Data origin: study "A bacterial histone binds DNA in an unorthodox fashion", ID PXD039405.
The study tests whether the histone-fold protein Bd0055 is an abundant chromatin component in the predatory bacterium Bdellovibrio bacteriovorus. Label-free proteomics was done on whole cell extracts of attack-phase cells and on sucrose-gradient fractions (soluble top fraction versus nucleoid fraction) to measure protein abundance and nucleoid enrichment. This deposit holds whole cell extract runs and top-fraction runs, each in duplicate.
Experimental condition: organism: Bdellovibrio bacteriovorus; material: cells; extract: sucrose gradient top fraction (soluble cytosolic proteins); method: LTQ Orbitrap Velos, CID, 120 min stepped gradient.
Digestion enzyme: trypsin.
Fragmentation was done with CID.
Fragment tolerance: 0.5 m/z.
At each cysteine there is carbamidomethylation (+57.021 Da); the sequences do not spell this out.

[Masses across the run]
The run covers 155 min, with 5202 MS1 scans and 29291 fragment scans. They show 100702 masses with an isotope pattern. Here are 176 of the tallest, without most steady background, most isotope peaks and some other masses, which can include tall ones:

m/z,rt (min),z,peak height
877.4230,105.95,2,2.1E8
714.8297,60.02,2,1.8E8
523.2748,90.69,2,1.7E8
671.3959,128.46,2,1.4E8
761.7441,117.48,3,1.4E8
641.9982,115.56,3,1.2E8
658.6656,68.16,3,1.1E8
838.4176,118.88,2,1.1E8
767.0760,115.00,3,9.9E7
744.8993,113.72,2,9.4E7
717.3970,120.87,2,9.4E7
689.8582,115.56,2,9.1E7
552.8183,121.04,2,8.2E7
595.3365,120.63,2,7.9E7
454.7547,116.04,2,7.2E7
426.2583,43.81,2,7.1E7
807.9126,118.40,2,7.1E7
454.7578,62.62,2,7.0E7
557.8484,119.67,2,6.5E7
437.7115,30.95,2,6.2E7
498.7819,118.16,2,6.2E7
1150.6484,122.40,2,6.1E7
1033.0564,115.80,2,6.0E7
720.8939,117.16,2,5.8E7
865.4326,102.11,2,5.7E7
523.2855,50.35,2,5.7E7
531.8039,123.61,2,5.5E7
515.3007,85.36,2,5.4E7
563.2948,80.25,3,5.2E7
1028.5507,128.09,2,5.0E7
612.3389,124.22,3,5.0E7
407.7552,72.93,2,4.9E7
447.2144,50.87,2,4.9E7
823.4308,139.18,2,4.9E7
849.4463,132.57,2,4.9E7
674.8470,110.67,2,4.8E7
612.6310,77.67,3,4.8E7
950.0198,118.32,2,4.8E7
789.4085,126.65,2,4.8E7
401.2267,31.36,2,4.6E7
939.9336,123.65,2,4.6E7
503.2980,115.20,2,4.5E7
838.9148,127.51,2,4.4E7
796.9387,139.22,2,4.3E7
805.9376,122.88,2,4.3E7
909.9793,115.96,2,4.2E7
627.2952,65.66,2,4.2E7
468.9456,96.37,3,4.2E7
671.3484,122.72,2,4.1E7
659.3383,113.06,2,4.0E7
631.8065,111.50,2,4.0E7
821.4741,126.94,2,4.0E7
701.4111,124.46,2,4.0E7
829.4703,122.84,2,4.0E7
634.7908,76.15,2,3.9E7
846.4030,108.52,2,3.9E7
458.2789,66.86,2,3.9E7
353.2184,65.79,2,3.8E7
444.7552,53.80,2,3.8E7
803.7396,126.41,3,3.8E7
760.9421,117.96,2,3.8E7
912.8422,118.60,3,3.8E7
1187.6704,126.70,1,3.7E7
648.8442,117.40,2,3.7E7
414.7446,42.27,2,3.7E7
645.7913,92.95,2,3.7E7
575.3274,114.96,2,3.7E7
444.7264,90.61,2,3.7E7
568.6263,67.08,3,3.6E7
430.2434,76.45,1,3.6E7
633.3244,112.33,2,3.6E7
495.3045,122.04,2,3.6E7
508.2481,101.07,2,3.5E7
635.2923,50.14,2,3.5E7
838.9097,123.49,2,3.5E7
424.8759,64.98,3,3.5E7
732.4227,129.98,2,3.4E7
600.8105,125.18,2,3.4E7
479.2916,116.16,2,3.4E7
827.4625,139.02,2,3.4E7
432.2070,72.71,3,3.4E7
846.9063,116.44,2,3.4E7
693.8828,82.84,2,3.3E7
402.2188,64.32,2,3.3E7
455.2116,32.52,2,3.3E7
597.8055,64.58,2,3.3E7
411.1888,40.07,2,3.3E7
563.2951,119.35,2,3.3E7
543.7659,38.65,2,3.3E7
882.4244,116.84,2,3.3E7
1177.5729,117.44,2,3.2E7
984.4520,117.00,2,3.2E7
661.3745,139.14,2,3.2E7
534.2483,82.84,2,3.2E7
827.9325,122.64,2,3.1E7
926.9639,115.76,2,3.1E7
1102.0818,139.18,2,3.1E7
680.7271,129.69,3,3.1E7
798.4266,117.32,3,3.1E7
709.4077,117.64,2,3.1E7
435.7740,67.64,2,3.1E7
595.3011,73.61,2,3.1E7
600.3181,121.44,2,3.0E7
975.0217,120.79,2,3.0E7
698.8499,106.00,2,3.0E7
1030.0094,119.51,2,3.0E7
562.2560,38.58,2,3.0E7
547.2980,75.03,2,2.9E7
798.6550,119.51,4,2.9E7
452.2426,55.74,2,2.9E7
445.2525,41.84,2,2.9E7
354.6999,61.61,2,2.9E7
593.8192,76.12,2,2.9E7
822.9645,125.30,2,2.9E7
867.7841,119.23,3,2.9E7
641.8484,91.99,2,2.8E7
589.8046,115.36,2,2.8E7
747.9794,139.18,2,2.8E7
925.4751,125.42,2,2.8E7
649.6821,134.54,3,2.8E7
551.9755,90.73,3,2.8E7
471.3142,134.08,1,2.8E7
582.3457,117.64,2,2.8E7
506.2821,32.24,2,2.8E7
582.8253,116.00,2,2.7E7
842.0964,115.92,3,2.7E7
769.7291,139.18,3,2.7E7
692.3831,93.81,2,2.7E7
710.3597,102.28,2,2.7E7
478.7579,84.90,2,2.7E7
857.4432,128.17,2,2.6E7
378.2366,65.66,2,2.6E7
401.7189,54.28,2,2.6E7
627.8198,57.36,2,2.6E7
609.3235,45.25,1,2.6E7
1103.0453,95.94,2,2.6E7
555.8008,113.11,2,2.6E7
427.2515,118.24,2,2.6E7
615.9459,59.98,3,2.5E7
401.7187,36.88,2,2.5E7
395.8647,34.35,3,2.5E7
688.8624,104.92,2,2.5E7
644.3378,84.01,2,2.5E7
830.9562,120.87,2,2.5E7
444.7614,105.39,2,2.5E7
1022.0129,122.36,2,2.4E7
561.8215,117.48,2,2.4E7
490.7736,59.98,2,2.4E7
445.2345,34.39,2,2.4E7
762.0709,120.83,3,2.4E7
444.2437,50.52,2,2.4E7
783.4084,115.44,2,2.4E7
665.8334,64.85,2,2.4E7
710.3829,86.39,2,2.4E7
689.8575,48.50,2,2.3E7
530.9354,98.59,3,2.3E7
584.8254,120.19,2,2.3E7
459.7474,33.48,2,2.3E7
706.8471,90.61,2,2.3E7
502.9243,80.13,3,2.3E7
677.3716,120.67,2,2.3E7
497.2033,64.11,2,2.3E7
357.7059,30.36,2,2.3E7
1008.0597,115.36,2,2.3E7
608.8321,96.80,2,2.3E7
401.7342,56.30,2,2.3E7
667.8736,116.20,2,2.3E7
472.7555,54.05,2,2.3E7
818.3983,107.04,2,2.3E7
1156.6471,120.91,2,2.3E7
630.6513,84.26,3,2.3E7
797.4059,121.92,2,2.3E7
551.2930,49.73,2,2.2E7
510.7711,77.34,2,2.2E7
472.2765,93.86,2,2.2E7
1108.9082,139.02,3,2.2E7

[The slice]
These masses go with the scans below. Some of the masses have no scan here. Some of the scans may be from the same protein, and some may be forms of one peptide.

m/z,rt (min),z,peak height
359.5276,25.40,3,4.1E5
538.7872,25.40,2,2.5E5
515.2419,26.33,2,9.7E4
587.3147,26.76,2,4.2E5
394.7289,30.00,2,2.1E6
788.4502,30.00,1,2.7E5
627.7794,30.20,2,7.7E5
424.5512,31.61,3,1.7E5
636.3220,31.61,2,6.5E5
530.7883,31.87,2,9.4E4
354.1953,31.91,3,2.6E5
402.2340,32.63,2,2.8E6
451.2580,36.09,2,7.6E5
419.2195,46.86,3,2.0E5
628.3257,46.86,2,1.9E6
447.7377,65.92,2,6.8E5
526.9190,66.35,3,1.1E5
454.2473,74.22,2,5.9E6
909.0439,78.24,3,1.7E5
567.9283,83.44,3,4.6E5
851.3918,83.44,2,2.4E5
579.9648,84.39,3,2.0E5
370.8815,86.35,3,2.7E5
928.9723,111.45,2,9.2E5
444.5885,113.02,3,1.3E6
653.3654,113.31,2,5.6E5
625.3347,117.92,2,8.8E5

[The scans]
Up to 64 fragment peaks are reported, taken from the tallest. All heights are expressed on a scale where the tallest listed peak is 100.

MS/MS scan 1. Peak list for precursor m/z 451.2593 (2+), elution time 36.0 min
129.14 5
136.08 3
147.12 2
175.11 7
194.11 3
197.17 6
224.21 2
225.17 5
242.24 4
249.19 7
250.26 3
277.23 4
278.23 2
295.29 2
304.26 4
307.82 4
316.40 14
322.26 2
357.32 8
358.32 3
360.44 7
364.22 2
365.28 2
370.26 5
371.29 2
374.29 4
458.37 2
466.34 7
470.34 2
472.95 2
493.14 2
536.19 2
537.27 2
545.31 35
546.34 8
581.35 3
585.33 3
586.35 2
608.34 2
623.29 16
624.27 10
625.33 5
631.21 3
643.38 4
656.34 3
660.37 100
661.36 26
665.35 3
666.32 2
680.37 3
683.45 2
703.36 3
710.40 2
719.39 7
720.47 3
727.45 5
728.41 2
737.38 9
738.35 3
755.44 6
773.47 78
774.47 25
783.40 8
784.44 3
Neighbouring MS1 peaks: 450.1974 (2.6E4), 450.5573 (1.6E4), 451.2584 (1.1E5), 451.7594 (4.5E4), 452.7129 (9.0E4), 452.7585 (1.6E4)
Likeliest peptide: KLDLQER - 99%
From: Two component response regulator (ragA, Q6MHZ0)
Ions assigned: 660.37 (y5), 773.47 (y6), 545.31 (y4), 661.36 (y5 iso1), 774.47 (y6 iso1), 546.34 (y4 iso1), 357.32 (b3), 175.11 (y1), 755.44 (y6-H2O), 225.17 (b2-NH3), 727.45 (b6), 242.24 (b2), 304.26 (y2), 643.38 (y5-NH3), 581.35 (b5-NH3), 224.21 (b2-H2O), 728.41 (b6 iso1), 710.40 (b6-NH3), 470.34 (b4)

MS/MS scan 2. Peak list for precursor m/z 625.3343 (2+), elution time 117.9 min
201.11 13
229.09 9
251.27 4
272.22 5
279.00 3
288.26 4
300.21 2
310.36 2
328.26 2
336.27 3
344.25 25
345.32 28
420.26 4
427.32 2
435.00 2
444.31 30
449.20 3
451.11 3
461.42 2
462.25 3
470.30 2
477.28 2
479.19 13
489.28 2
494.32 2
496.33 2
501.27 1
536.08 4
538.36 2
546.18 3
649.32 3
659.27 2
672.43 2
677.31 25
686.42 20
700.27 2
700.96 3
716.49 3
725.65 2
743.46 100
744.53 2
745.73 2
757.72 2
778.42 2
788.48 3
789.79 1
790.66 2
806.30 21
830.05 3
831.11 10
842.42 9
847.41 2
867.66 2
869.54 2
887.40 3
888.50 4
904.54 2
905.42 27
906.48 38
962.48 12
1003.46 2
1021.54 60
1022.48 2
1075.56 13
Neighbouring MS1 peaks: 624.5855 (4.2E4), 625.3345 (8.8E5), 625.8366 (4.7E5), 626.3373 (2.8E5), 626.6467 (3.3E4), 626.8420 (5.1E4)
Likeliest peptide: no peptide assigned

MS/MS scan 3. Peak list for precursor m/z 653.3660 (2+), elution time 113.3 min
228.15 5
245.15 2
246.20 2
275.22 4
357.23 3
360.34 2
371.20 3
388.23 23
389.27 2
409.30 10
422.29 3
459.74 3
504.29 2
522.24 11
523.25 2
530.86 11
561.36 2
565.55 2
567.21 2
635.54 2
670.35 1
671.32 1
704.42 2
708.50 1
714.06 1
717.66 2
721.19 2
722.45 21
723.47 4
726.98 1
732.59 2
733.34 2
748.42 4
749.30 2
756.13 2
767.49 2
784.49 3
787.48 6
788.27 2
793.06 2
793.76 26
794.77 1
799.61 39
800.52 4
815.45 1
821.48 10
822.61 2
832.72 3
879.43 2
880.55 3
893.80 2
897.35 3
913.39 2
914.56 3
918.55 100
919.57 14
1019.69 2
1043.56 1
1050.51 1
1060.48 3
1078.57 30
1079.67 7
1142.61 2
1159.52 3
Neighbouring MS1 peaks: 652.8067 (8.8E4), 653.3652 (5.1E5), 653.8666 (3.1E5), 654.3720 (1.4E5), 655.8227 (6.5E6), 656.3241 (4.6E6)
Likeliest peptide: LNCPVSLLYVK - 99%
From: Universal stress protein (Bd3193, Q6MIG5)
Ions assigned: 918.55 (y8), 1078.57 (y9), 388.23 (b3), 722.45 (y6), 919.57 (y8 iso1), 522.24 (y4), 530.86 (y9-H2O^2), 409.30 (y3), 821.48 (y7), 1079.67 (y9 iso1), 723.47 (y6 iso1), 897.35 (b8), 459.74 (y8^2), 1159.52 (b10), 1060.48 (b9), 880.55 (b8-NH3), 371.20 (b3-NH3), 784.49 (b7), 567.21 (b5-NH3), 246.20 (y2), 389.27 (b3 iso1), 504.29 (y4-H2O), 879.43 (b8-H2O), 822.61 (y7 iso1), 1142.61 (b10-NH3), 523.25 (y4 iso1), 671.32 (b6)

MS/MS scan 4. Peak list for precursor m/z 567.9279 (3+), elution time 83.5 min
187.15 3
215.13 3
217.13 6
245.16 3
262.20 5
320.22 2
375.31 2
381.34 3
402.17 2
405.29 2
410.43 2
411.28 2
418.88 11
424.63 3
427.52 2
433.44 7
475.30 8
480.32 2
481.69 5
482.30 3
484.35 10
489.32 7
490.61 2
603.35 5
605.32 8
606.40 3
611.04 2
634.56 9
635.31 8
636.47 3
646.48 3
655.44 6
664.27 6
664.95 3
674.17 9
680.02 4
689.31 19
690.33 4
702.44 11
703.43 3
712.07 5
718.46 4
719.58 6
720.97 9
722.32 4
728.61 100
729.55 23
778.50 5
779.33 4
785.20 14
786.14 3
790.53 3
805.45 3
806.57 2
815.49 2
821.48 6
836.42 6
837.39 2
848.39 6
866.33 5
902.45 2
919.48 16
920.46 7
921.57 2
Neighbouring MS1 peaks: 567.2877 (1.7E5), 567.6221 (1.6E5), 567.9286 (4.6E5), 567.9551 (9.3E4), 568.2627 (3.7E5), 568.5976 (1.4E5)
Likeliest peptide: RFDTDSGSFENAIDK - 99%
From: DUF2066 domain-containing protein (Bd2077, Q6MLD5)
Ions assigned: 689.31 (y6), 418.88 (y7^2), 720.97 (b13^2), 635.31 (b5), 664.27 (b12^2), 836.42 (y7), 778.50 (b14^2), 262.20 (y2), 866.33 (b8), 722.32 (b6), 690.33 (y6 iso1), 636.47 (b5 iso1), 375.31 (y3), 402.17 (b3-NH3), 837.39 (y7 iso1)

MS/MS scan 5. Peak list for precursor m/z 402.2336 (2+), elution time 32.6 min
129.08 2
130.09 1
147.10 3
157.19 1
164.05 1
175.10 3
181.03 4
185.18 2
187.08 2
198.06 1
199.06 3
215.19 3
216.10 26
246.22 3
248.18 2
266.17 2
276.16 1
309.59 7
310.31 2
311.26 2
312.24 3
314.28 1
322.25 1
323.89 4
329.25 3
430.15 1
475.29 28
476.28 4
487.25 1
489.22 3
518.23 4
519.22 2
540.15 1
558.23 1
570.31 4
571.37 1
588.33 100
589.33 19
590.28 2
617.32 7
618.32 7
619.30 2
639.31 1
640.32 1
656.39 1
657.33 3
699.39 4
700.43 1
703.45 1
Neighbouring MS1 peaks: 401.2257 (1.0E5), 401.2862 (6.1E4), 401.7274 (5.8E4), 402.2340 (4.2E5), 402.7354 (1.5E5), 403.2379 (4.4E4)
Likeliest peptide: SQLTQVK - 98%
From: DUF2066 domain-containing protein (Bd2077, Q6MLD5)
Ions assigned: 588.33 (y5), 475.29 (y4), 216.10 (b2), 589.33 (y5 iso1), 699.39 (y6-NH3), 476.28 (y4 iso1), 570.31 (y5-H2O), 199.06 (b2-NH3), 312.24 (b3-NH3), 657.33 (b6), 147.10 (y1), 246.22 (y2), 329.25 (b3), 700.43 (y6-NH3 iso1)

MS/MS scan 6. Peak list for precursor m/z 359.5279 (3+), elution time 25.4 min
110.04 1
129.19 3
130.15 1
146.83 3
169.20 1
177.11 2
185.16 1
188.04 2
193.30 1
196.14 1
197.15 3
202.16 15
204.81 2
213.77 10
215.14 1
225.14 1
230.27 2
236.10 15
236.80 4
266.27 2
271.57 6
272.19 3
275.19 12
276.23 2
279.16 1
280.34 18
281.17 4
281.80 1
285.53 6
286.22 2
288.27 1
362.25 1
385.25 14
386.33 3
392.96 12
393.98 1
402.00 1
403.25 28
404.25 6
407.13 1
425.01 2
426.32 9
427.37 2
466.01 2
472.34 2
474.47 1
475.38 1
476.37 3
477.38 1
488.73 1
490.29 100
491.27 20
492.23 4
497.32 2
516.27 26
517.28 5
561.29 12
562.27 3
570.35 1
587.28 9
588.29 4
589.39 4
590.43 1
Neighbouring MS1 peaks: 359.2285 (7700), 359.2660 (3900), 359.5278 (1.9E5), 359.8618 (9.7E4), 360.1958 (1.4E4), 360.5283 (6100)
Likeliest peptide: HHQLAPVM[Oxidation]K - 99%
From: Universal stress protein (Bd3193, Q6MIG5)
Ions assigned: 490.29 (y4), 403.25 (b3), 516.27 (b4), 491.27 (y4 iso1), 202.16 (b3^2), 385.25 (b3-H2O), 275.19 (b2), 561.29 (y5), 587.28 (b5), 404.25 (b3 iso1), 517.28 (b4 iso1), 588.29 (b5 iso1), 386.33 (b3-H2O iso1), 197.15 (y3^2), 562.27 (y5 iso1)

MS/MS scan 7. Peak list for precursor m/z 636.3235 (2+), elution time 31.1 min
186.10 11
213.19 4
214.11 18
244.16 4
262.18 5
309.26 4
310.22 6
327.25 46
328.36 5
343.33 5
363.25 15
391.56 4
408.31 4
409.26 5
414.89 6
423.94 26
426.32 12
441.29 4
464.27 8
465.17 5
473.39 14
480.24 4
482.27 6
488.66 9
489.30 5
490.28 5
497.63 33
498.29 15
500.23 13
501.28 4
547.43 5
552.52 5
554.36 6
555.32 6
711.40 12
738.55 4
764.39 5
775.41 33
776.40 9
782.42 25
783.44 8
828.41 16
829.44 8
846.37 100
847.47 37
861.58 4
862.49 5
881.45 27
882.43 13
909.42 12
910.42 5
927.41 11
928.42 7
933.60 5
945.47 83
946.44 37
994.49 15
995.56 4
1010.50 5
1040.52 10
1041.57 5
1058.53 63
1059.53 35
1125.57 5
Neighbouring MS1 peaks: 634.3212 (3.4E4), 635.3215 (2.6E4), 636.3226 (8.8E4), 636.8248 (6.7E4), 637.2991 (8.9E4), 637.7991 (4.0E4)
Likeliest peptide: NVIVAM[Oxidation]QHTDK - 99%
From: 3-oxoacid CoA-transferase subunit B (Bd2097, Q6MLB7)
Ions assigned: 846.37 (y7), 945.47 (y8), 1058.53 (y9), 327.25 (b3), 946.44 (y8 iso1), 847.47 (y7 iso1), 1059.53 (y9 iso1), 775.41 (y6), 881.45 (a8), 423.94 (y7^2), 214.11 (b2), 828.41 (y7-H2O), 363.25 (y3), 473.39 (y8^2), 500.23 (y4), 426.32 (b4), 909.42 (b8), 186.10 (a2), 927.41 (y8-H2O), 1040.52 (y9-H2O), 776.40 (y6 iso1), 829.44 (y7-H2O iso1), 310.22 (b3-NH3), 482.27 (y4-H2O), 1010.50 (b9), 910.42 (b8 iso1), 409.26 (b4-NH3), 1125.57 (b10), 262.18 (y2), 480.24 (b5-NH3), 501.28 (y4 iso1), 309.26 (b3-H2O), 244.16 (y2-H2O), 408.31 (b4-H2O)

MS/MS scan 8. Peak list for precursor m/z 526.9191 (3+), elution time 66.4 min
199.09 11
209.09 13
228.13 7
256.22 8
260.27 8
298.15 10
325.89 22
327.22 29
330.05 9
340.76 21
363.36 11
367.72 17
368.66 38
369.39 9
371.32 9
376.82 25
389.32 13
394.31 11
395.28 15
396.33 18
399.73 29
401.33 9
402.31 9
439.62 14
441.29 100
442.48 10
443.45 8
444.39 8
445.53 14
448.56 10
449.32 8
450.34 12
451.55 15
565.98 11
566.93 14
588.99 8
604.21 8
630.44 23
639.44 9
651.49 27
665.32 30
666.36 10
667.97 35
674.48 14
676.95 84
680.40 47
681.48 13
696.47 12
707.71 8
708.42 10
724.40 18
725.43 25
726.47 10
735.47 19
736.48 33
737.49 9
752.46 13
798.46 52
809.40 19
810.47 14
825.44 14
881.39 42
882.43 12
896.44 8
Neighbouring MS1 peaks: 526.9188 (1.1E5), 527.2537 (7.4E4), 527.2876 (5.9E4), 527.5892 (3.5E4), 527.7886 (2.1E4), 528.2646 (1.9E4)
Likeliest peptide: EPGYHVSEYQEIK - 95%
From: Lipoprotein (Bd3118, Q6MIN5)
Ions assigned: 441.29 (b8-H2O^2), 676.95 (y11^2), 680.40 (y5), 881.39 (b8-H2O), 665.32 (b6-H2O), 725.43 (y12^2), 809.40 (y6), 566.93 (y9^2), 209.09 (b2-H2O), 681.48 (y5 iso1), 389.32 (y3), 450.34 (b8^2), 882.43 (b8-H2O iso1), 199.09 (a2), 666.36 (b6-H2O iso1), 256.22 (a3), 260.27 (y2), 896.44 (y7)

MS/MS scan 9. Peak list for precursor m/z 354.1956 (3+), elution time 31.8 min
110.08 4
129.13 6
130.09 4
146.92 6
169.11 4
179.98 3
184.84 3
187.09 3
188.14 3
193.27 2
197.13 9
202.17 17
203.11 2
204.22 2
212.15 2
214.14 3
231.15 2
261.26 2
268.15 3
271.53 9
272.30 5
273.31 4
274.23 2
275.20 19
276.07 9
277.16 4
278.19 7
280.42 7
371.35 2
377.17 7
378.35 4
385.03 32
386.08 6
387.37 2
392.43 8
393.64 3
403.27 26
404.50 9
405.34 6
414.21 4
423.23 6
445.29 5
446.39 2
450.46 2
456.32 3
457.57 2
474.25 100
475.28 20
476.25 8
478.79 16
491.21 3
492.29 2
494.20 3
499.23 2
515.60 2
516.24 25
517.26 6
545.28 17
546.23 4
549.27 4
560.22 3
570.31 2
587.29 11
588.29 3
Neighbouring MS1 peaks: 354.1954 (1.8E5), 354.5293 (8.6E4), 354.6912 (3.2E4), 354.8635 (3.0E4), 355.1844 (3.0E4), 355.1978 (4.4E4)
Relative to scan 6, the neutral mass is about 16.00 Da lighter. Shared peaks include scan 6's b2, b3, b3^2, b4 and b5. Moved by the same mass: scan 6's y4 to 474.25, y5 to 545.28.
Likeliest peptide: HHQLAPVMK - 99%
From: Universal stress protein (Bd3193, Q6MIG5)
Ions assigned: 474.25 (y4), 403.27 (b3), 516.24 (b4), 475.28 (y4 iso1), 275.20 (b2), 545.28 (y5), 202.17 (b3^2), 587.29 (b5), 392.43 (b7^2), 377.17 (y3), 278.19 (y2), 517.26 (b4 iso1), 546.23 (y5 iso1), 588.29 (b5 iso1)

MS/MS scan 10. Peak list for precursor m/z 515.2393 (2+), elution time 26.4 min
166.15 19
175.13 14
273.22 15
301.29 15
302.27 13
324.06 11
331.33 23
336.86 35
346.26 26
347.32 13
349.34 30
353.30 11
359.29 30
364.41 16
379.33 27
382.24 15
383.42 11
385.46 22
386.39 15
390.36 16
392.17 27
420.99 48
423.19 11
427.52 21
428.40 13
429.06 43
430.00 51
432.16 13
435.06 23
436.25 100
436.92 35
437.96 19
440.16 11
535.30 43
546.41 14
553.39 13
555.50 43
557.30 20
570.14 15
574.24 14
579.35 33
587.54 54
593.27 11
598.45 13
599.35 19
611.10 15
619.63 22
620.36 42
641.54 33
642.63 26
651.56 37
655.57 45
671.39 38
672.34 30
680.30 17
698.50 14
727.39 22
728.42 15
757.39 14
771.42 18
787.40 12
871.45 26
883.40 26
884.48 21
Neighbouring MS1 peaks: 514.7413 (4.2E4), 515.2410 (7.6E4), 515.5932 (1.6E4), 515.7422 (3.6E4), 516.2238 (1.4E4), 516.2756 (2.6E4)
Likeliest peptide: SAGGHFNPDK - 70%
From: Superoxide dismutase [Cu-Zn] (sodC, Q6MN60), if the peptide is right
Ions assigned: 436.25 (y8^2), 620.36 (y5), 671.39 (b7), 359.29 (y3), 392.17 (b5-H2O), 379.33 (y6^2), 883.40 (b9), 871.45 (y8), 557.30 (b6), 273.22 (b4), 757.39 (y6)

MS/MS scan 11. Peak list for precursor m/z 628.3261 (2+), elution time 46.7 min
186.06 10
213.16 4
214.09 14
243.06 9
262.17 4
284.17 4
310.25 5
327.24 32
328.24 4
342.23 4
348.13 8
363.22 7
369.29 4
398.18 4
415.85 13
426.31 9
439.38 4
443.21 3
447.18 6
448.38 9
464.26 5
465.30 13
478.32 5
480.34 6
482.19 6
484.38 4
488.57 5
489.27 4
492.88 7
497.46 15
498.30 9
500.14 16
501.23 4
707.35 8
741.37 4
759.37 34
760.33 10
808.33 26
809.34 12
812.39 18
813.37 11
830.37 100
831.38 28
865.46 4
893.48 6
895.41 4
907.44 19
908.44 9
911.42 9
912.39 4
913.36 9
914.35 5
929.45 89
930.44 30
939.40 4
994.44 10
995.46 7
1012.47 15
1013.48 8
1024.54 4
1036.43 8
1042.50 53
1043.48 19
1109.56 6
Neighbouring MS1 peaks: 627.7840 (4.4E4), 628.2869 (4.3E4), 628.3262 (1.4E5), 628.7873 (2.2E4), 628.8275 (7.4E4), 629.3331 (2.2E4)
Compared with scan 7, the neutral mass is about 15.99 Da lighter. The peaks in common include scan 7's b2, b3, b4, y2, y3 and y4. Shifted by that mass: that scan's b8 to 893.48, b9 to 994.44, b10 to 1109.56, y6 to 759.37, y7 to 830.37.
Likeliest peptide: NVIVAMQHTDK - 99%
From: 3-oxoacid CoA-transferase subunit B (Bd2097, Q6MLB7)
Ions assigned: 830.37 (y7), 929.45 (y8), 1042.50 (y9), 759.37 (y6), 327.24 (b3), 930.44 (y8 iso1), 831.38 (y7 iso1), 1043.48 (y9 iso1), 812.39 (y7-H2O), 500.14 (y4), 214.09 (b2), 415.85 (y7^2), 465.30 (y8^2), 186.06 (a2), 760.33 (y6 iso1), 994.44 (b9), 426.31 (b4), 911.42 (y8-H2O), 995.46 (b9 iso1), 363.22 (y3), 480.34 (b5-NH3), 482.19 (y4-H2O), 893.48 (b8), 1109.56 (b10), 310.25 (b3-NH3), 262.17 (y2), 1024.54 (y9-H2O), 865.46 (a8), 398.18 (a4), 741.37 (y6-H2O), 501.23 (y4 iso1)

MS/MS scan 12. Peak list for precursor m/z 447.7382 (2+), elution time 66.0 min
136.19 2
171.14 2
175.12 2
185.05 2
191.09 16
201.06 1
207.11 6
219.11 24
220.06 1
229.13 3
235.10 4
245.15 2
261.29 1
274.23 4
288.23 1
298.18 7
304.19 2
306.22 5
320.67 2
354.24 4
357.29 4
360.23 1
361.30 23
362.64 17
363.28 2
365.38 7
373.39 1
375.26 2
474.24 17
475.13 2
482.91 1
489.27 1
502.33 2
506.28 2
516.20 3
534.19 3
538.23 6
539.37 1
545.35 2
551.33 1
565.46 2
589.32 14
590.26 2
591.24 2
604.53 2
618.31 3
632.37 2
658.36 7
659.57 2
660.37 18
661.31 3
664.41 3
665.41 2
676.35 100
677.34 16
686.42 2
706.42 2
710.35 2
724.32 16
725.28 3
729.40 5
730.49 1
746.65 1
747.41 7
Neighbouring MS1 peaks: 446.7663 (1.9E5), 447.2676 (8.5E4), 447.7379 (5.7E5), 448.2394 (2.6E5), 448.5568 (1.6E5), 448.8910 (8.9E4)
Likeliest peptide: FASDLSVR - 99%
From: Universal stress protein (Bd3193, Q6MIG5)
Ions assigned: 676.35 (y6), 219.11 (b2), 361.30 (y3), 474.24 (y4), 677.34 (y6 iso1), 191.09 (a2), 589.32 (y5), 747.41 (y7), 658.36 (y6-H2O), 729.40 (y7-H2O), 306.22 (b3), 274.23 (y2), 534.19 (b5), 516.20 (b5-H2O), 175.12 (y1), 590.26 (y5 iso1), 475.13 (y4 iso1), 730.49 (y7-H2O iso1)

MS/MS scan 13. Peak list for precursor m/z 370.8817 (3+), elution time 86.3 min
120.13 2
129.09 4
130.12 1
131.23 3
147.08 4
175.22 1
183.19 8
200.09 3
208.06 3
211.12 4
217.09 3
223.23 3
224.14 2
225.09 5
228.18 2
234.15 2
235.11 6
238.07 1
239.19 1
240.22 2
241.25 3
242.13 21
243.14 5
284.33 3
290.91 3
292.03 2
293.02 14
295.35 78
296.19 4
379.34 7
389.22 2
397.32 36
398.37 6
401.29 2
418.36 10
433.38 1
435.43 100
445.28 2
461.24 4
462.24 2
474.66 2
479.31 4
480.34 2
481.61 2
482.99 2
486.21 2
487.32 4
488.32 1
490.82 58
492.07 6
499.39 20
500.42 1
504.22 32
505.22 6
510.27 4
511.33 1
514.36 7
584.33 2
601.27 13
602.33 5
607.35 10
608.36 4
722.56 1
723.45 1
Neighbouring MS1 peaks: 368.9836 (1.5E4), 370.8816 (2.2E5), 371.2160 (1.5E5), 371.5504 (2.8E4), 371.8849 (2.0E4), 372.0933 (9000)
Likeliest peptide: LQFDPILHK - 99%
From: Flavodoxin-like fold domain-containing protein (Bd3715, Q6MH45)
Ions assigned: 435.43 (y7^2), 397.32 (y3), 504.22 (b4), 242.13 (b2), 499.39 (y8^2), 601.27 (b5), 607.35 (y5), 398.37 (y3 iso1), 505.22 (b4 iso1), 225.09 (b2-NH3), 602.33 (b5 iso1), 510.27 (y4), 129.09 (y1-H2O), 608.36 (y5 iso1), 147.08 (y1), 486.21 (b4-H2O), 511.33 (y4 iso1)

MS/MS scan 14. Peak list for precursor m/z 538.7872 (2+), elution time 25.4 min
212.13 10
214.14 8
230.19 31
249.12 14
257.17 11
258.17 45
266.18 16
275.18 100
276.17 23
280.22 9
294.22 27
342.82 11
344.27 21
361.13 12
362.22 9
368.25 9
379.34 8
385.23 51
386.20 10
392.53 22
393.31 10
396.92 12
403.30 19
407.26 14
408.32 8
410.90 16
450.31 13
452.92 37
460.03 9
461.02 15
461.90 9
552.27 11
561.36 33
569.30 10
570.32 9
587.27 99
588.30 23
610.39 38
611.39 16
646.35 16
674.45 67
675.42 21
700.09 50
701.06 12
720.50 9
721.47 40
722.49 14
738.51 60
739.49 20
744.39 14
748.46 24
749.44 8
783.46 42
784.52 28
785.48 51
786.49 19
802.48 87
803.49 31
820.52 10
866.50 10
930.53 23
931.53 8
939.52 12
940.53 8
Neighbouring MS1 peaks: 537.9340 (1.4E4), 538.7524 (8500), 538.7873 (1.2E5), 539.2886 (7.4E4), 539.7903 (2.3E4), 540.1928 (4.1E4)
Same neutral mass as scan 6, in a different charge state and at about the same time. Shared peaks include scan 6's b2, b3, b5 and y5.
Likeliest peptide: HHQLAPVM[Oxidation]K - 99%
From: Universal stress protein (Bd3193, Q6MIG5)
Ions assigned: 275.18 (b2), 587.27 (b5), 802.48 (y7), 674.45 (y6), 385.23 (b3-H2O), 783.46 (b7), 561.36 (y5), 803.49 (y7 iso1), 294.22 (y2), 930.53 (b8), 588.30 (b5 iso1), 675.42 (y6 iso1), 403.30 (b3), 939.52 (y8), 257.17 (b2-H2O), 393.31 (y3), 569.30 (b5-H2O), 931.53 (b8 iso1), 940.53 (y8 iso1)

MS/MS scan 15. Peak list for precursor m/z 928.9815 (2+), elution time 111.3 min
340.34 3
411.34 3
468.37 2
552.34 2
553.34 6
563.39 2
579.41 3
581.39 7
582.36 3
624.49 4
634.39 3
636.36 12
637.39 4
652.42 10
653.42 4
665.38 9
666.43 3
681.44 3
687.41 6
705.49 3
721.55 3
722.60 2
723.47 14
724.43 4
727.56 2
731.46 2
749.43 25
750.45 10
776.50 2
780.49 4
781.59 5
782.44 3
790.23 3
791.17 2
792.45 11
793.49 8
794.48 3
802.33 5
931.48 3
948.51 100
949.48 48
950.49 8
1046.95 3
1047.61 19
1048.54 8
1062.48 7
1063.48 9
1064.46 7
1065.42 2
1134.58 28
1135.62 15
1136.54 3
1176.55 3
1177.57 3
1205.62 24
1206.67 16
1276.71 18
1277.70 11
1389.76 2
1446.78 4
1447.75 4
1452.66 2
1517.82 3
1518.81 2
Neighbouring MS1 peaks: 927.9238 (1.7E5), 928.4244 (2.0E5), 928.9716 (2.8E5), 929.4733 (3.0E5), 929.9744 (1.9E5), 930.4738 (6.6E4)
Likeliest peptide: PIEAGLAASVPADFQNEK - 99%
From: DUF2066 domain-containing protein (Bd2077, Q6MLD5)
Ions assigned: 948.51 (y8), 949.48 (y8 iso1), 1134.58 (y10), 1205.62 (y11), 1047.61 (y9), 1276.71 (y12), 1206.67 (y11 iso1), 1135.62 (y10 iso1), 723.47 (b8), 792.45 (b9-H2O), 1277.70 (y12 iso1), 652.42 (b7), 665.38 (y5), 1048.54 (y9 iso1), 581.39 (b6), 553.34 (a6), 724.43 (b8 iso1), 653.42 (b7 iso1), 1446.78 (y14), 624.49 (a7), 1447.75 (y14 iso1), 780.49 (y6), 411.34 (b4), 1517.82 (y15), 666.43 (y5 iso1), 931.48 (y8-NH3), 582.36 (b6 iso1), 634.39 (b7-H2O), 705.49 (b8-H2O), 340.34 (b3), 563.39 (b6-H2O), 1389.76 (y13), 1518.81 (y15 iso1), 468.37 (b5)

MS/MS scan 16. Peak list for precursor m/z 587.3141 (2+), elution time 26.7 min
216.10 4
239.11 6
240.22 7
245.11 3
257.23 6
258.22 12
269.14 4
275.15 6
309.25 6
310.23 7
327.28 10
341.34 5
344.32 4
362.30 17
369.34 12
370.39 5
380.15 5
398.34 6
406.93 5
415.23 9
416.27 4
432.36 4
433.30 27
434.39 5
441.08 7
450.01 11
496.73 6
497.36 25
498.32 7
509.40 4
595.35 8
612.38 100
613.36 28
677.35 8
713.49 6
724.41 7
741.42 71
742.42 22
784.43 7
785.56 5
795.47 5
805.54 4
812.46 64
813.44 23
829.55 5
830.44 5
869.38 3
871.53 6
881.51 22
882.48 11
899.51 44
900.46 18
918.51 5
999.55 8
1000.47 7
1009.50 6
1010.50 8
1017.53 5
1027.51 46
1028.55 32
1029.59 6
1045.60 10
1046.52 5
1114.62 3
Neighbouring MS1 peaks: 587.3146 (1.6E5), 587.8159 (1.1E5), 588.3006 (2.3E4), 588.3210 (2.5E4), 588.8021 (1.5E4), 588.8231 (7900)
Likeliest peptide: RVIQDEASQK - 99%
From: DUF2066 domain-containing protein (Bd2077, Q6MLD5)
Ions assigned: 612.38 (b5), 741.42 (b6), 812.46 (b7), 1027.51 (b9), 899.51 (b8), 1028.55 (b9 iso1), 613.36 (b5 iso1), 433.30 (y4), 497.36 (b4), 813.44 (b7 iso1), 742.42 (b6 iso1), 881.51 (b8-H2O), 362.30 (y3), 258.22 (y2-NH3), 369.34 (b3), 415.23 (y4-H2O), 595.35 (b5-NH3), 677.35 (y6), 1010.50 (b9-NH3), 498.32 (b4 iso1), 784.43 (a7), 724.41 (b6-NH3), 871.53 (a8), 257.23 (y2-H2O), 239.11 (b2-NH3), 1009.50 (b9-H2O), 275.15 (y2), 1017.53 (y9), 341.34 (a3), 795.47 (b7-NH3), 918.51 (y8), 434.39 (y4 iso1), 509.40 (y9^2), 805.54 (y7), 344.32 (y3-H2O)

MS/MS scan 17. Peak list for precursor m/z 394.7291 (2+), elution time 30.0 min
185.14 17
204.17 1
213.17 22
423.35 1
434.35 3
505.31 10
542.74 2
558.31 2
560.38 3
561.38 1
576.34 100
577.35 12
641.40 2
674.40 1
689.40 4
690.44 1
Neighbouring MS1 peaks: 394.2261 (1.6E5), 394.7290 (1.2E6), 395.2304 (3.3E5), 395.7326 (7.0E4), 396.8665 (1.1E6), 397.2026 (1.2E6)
Likeliest peptide: VLAATEGK - 99%
From: 3-oxoacid CoA-transferase subunit B (Bd2097, Q6MLB7)
Ions assigned: 576.34 (y6), 213.17 (b2), 185.14 (a2), 577.35 (y6 iso1), 505.31 (y5), 689.40 (y7), 434.35 (y4), 558.31 (y6-H2O), 690.44 (y7 iso1), 204.17 (y2)

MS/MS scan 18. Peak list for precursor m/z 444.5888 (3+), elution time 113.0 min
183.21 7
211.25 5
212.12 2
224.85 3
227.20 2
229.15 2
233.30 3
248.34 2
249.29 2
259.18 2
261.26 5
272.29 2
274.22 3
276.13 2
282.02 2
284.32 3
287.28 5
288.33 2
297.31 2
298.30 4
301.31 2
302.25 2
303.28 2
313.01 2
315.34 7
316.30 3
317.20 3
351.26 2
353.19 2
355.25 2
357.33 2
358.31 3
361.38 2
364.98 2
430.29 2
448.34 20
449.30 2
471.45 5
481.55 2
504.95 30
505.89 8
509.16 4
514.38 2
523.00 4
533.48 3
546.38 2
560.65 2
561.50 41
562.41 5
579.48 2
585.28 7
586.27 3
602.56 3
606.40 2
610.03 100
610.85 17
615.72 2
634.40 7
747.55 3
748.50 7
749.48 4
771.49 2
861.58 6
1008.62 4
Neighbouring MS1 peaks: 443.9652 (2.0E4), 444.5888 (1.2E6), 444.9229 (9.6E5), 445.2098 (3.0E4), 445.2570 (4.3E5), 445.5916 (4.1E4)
Likeliest peptide: IPLFLYHPGFK - 98%
From: Putative sulfatase (Bd2884, Q6MJ97)
Ions assigned: 610.03 (y10^2), 561.50 (y9^2), 504.95 (y8^2), 448.34 (y4), 183.21 (a2), 748.50 (y6), 861.58 (y7), 211.25 (b2), 471.45 (b4), 749.48 (y6 iso1), 1008.62 (y8), 747.55 (b6), 449.30 (y4 iso1), 430.29 (y4-H2O)

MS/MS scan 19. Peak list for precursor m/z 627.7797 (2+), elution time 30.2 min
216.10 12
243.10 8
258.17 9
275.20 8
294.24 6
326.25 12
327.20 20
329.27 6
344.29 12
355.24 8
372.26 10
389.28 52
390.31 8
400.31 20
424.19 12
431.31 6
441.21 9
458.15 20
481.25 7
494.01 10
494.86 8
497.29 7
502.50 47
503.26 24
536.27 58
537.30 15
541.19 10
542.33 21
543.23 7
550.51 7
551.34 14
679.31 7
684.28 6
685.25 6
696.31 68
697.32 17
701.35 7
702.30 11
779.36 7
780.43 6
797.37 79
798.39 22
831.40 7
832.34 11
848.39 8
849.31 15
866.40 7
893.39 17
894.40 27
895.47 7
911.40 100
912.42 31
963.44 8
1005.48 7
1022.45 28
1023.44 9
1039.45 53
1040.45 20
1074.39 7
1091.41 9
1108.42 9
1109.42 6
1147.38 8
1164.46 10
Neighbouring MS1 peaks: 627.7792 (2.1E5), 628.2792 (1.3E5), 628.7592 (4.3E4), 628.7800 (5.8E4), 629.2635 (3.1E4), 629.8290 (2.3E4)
Likeliest peptide: unknown

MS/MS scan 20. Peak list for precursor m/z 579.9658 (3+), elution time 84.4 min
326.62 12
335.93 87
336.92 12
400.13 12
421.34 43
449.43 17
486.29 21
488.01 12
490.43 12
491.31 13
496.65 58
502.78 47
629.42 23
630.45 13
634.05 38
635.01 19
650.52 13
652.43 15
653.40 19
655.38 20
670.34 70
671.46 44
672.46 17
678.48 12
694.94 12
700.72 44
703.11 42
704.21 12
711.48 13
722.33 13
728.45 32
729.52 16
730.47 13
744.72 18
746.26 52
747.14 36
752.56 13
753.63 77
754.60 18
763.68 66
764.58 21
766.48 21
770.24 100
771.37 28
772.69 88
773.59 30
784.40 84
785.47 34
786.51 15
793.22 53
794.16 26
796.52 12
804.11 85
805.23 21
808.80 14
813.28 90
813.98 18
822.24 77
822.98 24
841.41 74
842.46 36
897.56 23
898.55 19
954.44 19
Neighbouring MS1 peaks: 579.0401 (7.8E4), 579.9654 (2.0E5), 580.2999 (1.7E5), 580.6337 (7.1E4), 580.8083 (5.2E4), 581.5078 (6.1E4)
Likeliest peptide: MTTHSLLIADELEHK - 99%
From: Universal stress protein (Bd3193, Q6MIG5)
Ions assigned: 770.24 (y6), 804.11 (y14^2), 784.40 (b7), 753.63 (y13^2), 841.41 (y7), 502.78 (y13^3), 421.34 (y7^2), 703.11 (y12^2), 842.46 (y7 iso1), 785.47 (b7 iso1), 771.37 (y6 iso1), 897.56 (b8), 655.38 (y5), 653.40 (b6-H2O), 954.44 (y8), 449.43 (b8^2), 796.52 (b14^2)

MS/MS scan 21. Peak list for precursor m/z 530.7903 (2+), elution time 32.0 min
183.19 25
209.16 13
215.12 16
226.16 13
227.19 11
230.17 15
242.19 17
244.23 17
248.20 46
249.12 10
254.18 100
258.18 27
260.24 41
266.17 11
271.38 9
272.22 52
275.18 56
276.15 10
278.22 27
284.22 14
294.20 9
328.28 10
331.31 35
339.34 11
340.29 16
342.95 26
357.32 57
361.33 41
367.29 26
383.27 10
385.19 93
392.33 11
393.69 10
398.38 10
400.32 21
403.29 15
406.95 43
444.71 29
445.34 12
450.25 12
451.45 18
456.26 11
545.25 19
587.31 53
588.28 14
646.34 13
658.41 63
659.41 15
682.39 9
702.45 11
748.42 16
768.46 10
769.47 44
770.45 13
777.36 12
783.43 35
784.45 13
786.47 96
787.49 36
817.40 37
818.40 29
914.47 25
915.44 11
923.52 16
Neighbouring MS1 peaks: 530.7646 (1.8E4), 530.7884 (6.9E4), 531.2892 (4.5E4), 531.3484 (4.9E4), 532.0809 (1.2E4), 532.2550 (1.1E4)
Same neutral mass as scan 9, in a different charge state and at about the same time. Shared peaks include scan 9's b2, b3, b5, y2 and y5.
Likeliest peptide: HHQLAPVMK - 99%
From: Universal stress protein (Bd3193, Q6MIG5)
Ions assigned: 786.47 (y7), 385.19 (b3-H2O), 658.41 (y6), 275.18 (b2), 587.31 (b5), 260.24 (y2-H2O), 787.49 (y7 iso1), 783.43 (b7), 278.22 (y2), 914.47 (b8), 545.25 (y5), 923.52 (y8), 659.41 (y6 iso1), 403.29 (b3), 588.28 (b5 iso1), 784.45 (b7 iso1), 915.44 (b8 iso1)

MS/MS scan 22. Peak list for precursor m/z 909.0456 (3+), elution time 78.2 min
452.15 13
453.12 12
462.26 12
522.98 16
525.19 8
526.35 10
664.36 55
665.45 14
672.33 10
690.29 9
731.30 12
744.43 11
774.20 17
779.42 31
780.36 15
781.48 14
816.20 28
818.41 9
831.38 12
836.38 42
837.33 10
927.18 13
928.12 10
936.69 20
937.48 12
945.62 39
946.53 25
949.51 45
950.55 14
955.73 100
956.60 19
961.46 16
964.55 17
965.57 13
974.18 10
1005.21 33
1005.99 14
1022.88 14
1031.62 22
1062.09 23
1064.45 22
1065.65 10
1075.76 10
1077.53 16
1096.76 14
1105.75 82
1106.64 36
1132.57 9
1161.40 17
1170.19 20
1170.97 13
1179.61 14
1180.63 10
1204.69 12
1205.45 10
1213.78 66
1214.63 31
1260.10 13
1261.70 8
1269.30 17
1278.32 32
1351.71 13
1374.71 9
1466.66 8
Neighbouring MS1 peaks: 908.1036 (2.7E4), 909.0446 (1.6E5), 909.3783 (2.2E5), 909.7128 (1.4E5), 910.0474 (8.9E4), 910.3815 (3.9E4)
Likeliest peptide: GLESESNVGRDDDGDDDLGDSDDTVK - 99%
From: Lipoprotein (Bd3719, Q6MH42)
Ions assigned: 955.73 (y18^2), 1105.75 (y21^2), 1213.78 (y23^2), 664.36 (y6), 949.51 (y9), 836.38 (y8), 945.62 (b18^2), 1005.21 (y19^2), 1278.32 (y24^2), 779.42 (y7), 1062.09 (y20^2), 1031.62 (b20^2), 1064.45 (y10), 1170.19 (y22^2), 780.36 (y7 iso1), 665.45 (y6 iso1), 1179.61 (y11), 950.55 (y9 iso1), 927.18 (y17^2), 1351.71 (y13), 462.26 (y4), 831.38 (b16^2), 1204.69 (y23-H2O^2), 974.18 (b19^2), 1180.63 (y11 iso1), 837.33 (y8 iso1), 1374.71 (b13), 1132.57 (b22^2), 818.41 (y8-H2O), 1466.66 (y14)

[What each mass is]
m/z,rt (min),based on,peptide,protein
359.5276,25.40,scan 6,HHQLAPVM[Oxidation]K,Universal stress protein (Q6MIG5)
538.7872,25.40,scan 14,HHQLAPVM[Oxidation]K,Universal stress protein (Q6MIG5)
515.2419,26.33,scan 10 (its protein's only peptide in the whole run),SAGGHFNPDK (uncertain),"sodC, if the peptide is right (rests on one peptide)"
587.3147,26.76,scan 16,RVIQDEASQK,DUF2066 domain-containing protein (Q6MLD5)
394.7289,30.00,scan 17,VLAATEGK,3-oxoacid CoA-transferase subunit B (Q6MLB7)
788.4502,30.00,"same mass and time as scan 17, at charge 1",VLAATEGK,3-oxoacid CoA-transferase subunit B (Q6MLB7)
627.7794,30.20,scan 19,unassigned,-
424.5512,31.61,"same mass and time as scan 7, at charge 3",NVIVAM[Oxidation]QHTDK,3-oxoacid CoA-transferase subunit B (Q6MLB7)
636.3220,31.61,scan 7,NVIVAM[Oxidation]QHTDK,3-oxoacid CoA-transferase subunit B (Q6MLB7)
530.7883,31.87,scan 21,HHQLAPVMK,Universal stress protein (Q6MIG5)
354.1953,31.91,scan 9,HHQLAPVMK,Universal stress protein (Q6MIG5)
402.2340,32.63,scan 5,SQLTQVK,DUF2066 domain-containing protein (Q6MLD5)
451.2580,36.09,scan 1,KLDLQER,ragA
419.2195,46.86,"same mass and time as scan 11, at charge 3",NVIVAMQHTDK,3-oxoacid CoA-transferase subunit B (Q6MLB7)
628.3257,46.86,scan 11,NVIVAMQHTDK,3-oxoacid CoA-transferase subunit B (Q6MLB7)
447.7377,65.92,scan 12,FASDLSVR,Universal stress protein (Q6MIG5)
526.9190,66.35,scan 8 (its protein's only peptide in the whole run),EPGYHVSEYQEIK,Lipoprotein (Q6MIN5) (rests on one peptide)
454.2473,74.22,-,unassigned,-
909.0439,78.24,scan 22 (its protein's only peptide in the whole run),GLESESNVGRDDDGDDDLGDSDDTVK,Lipoprotein (Q6MH42) (rests on one peptide)
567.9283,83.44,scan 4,RFDTDSGSFENAIDK,DUF2066 domain-containing protein (Q6MLD5)
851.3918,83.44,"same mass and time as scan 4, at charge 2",RFDTDSGSFENAIDK,DUF2066 domain-containing protein (Q6MLD5)
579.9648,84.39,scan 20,MTTHSLLIADELEHK,Universal stress protein (Q6MIG5)
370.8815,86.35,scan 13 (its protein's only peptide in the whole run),LQFDPILHK,Flavodoxin-like fold domain-containing protein (Q6MH45) (rests on one peptide)
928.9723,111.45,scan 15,PIEAGLAASVPADFQNEK,DUF2066 domain-containing protein (Q6MLD5)
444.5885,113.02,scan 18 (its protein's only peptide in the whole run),IPLFLYHPGFK,Putative sulfatase (Q6MJ97) (rests on one peptide)
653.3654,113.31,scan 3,LNCPVSLLYVK,Universal stress protein (Q6MIG5)
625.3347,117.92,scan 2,unassigned,-

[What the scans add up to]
- Scans 3, 6, 9, 12, 14, 20 and 21: 4 peptides of Universal stress protein (Bd3193, Q6MIG5). These scans cover residues 1-15, 29-47 and 71-79 of its 308 residues.
- Scans 4, 5, 15 and 16: 4 peptides of DUF2066 domain-containing protein (Bd2077, Q6MLD5). These scans cover residues 45-54, 189-206, 262-276 and 329-335 of its 390 residues.
- Scans 7, 11 and 17: 2 peptides of 3-oxoacid CoA-transferase subunit B (Bd2097, Q6MLB7). These scans cover residues 138-148 and 199-206 of its 218 residues.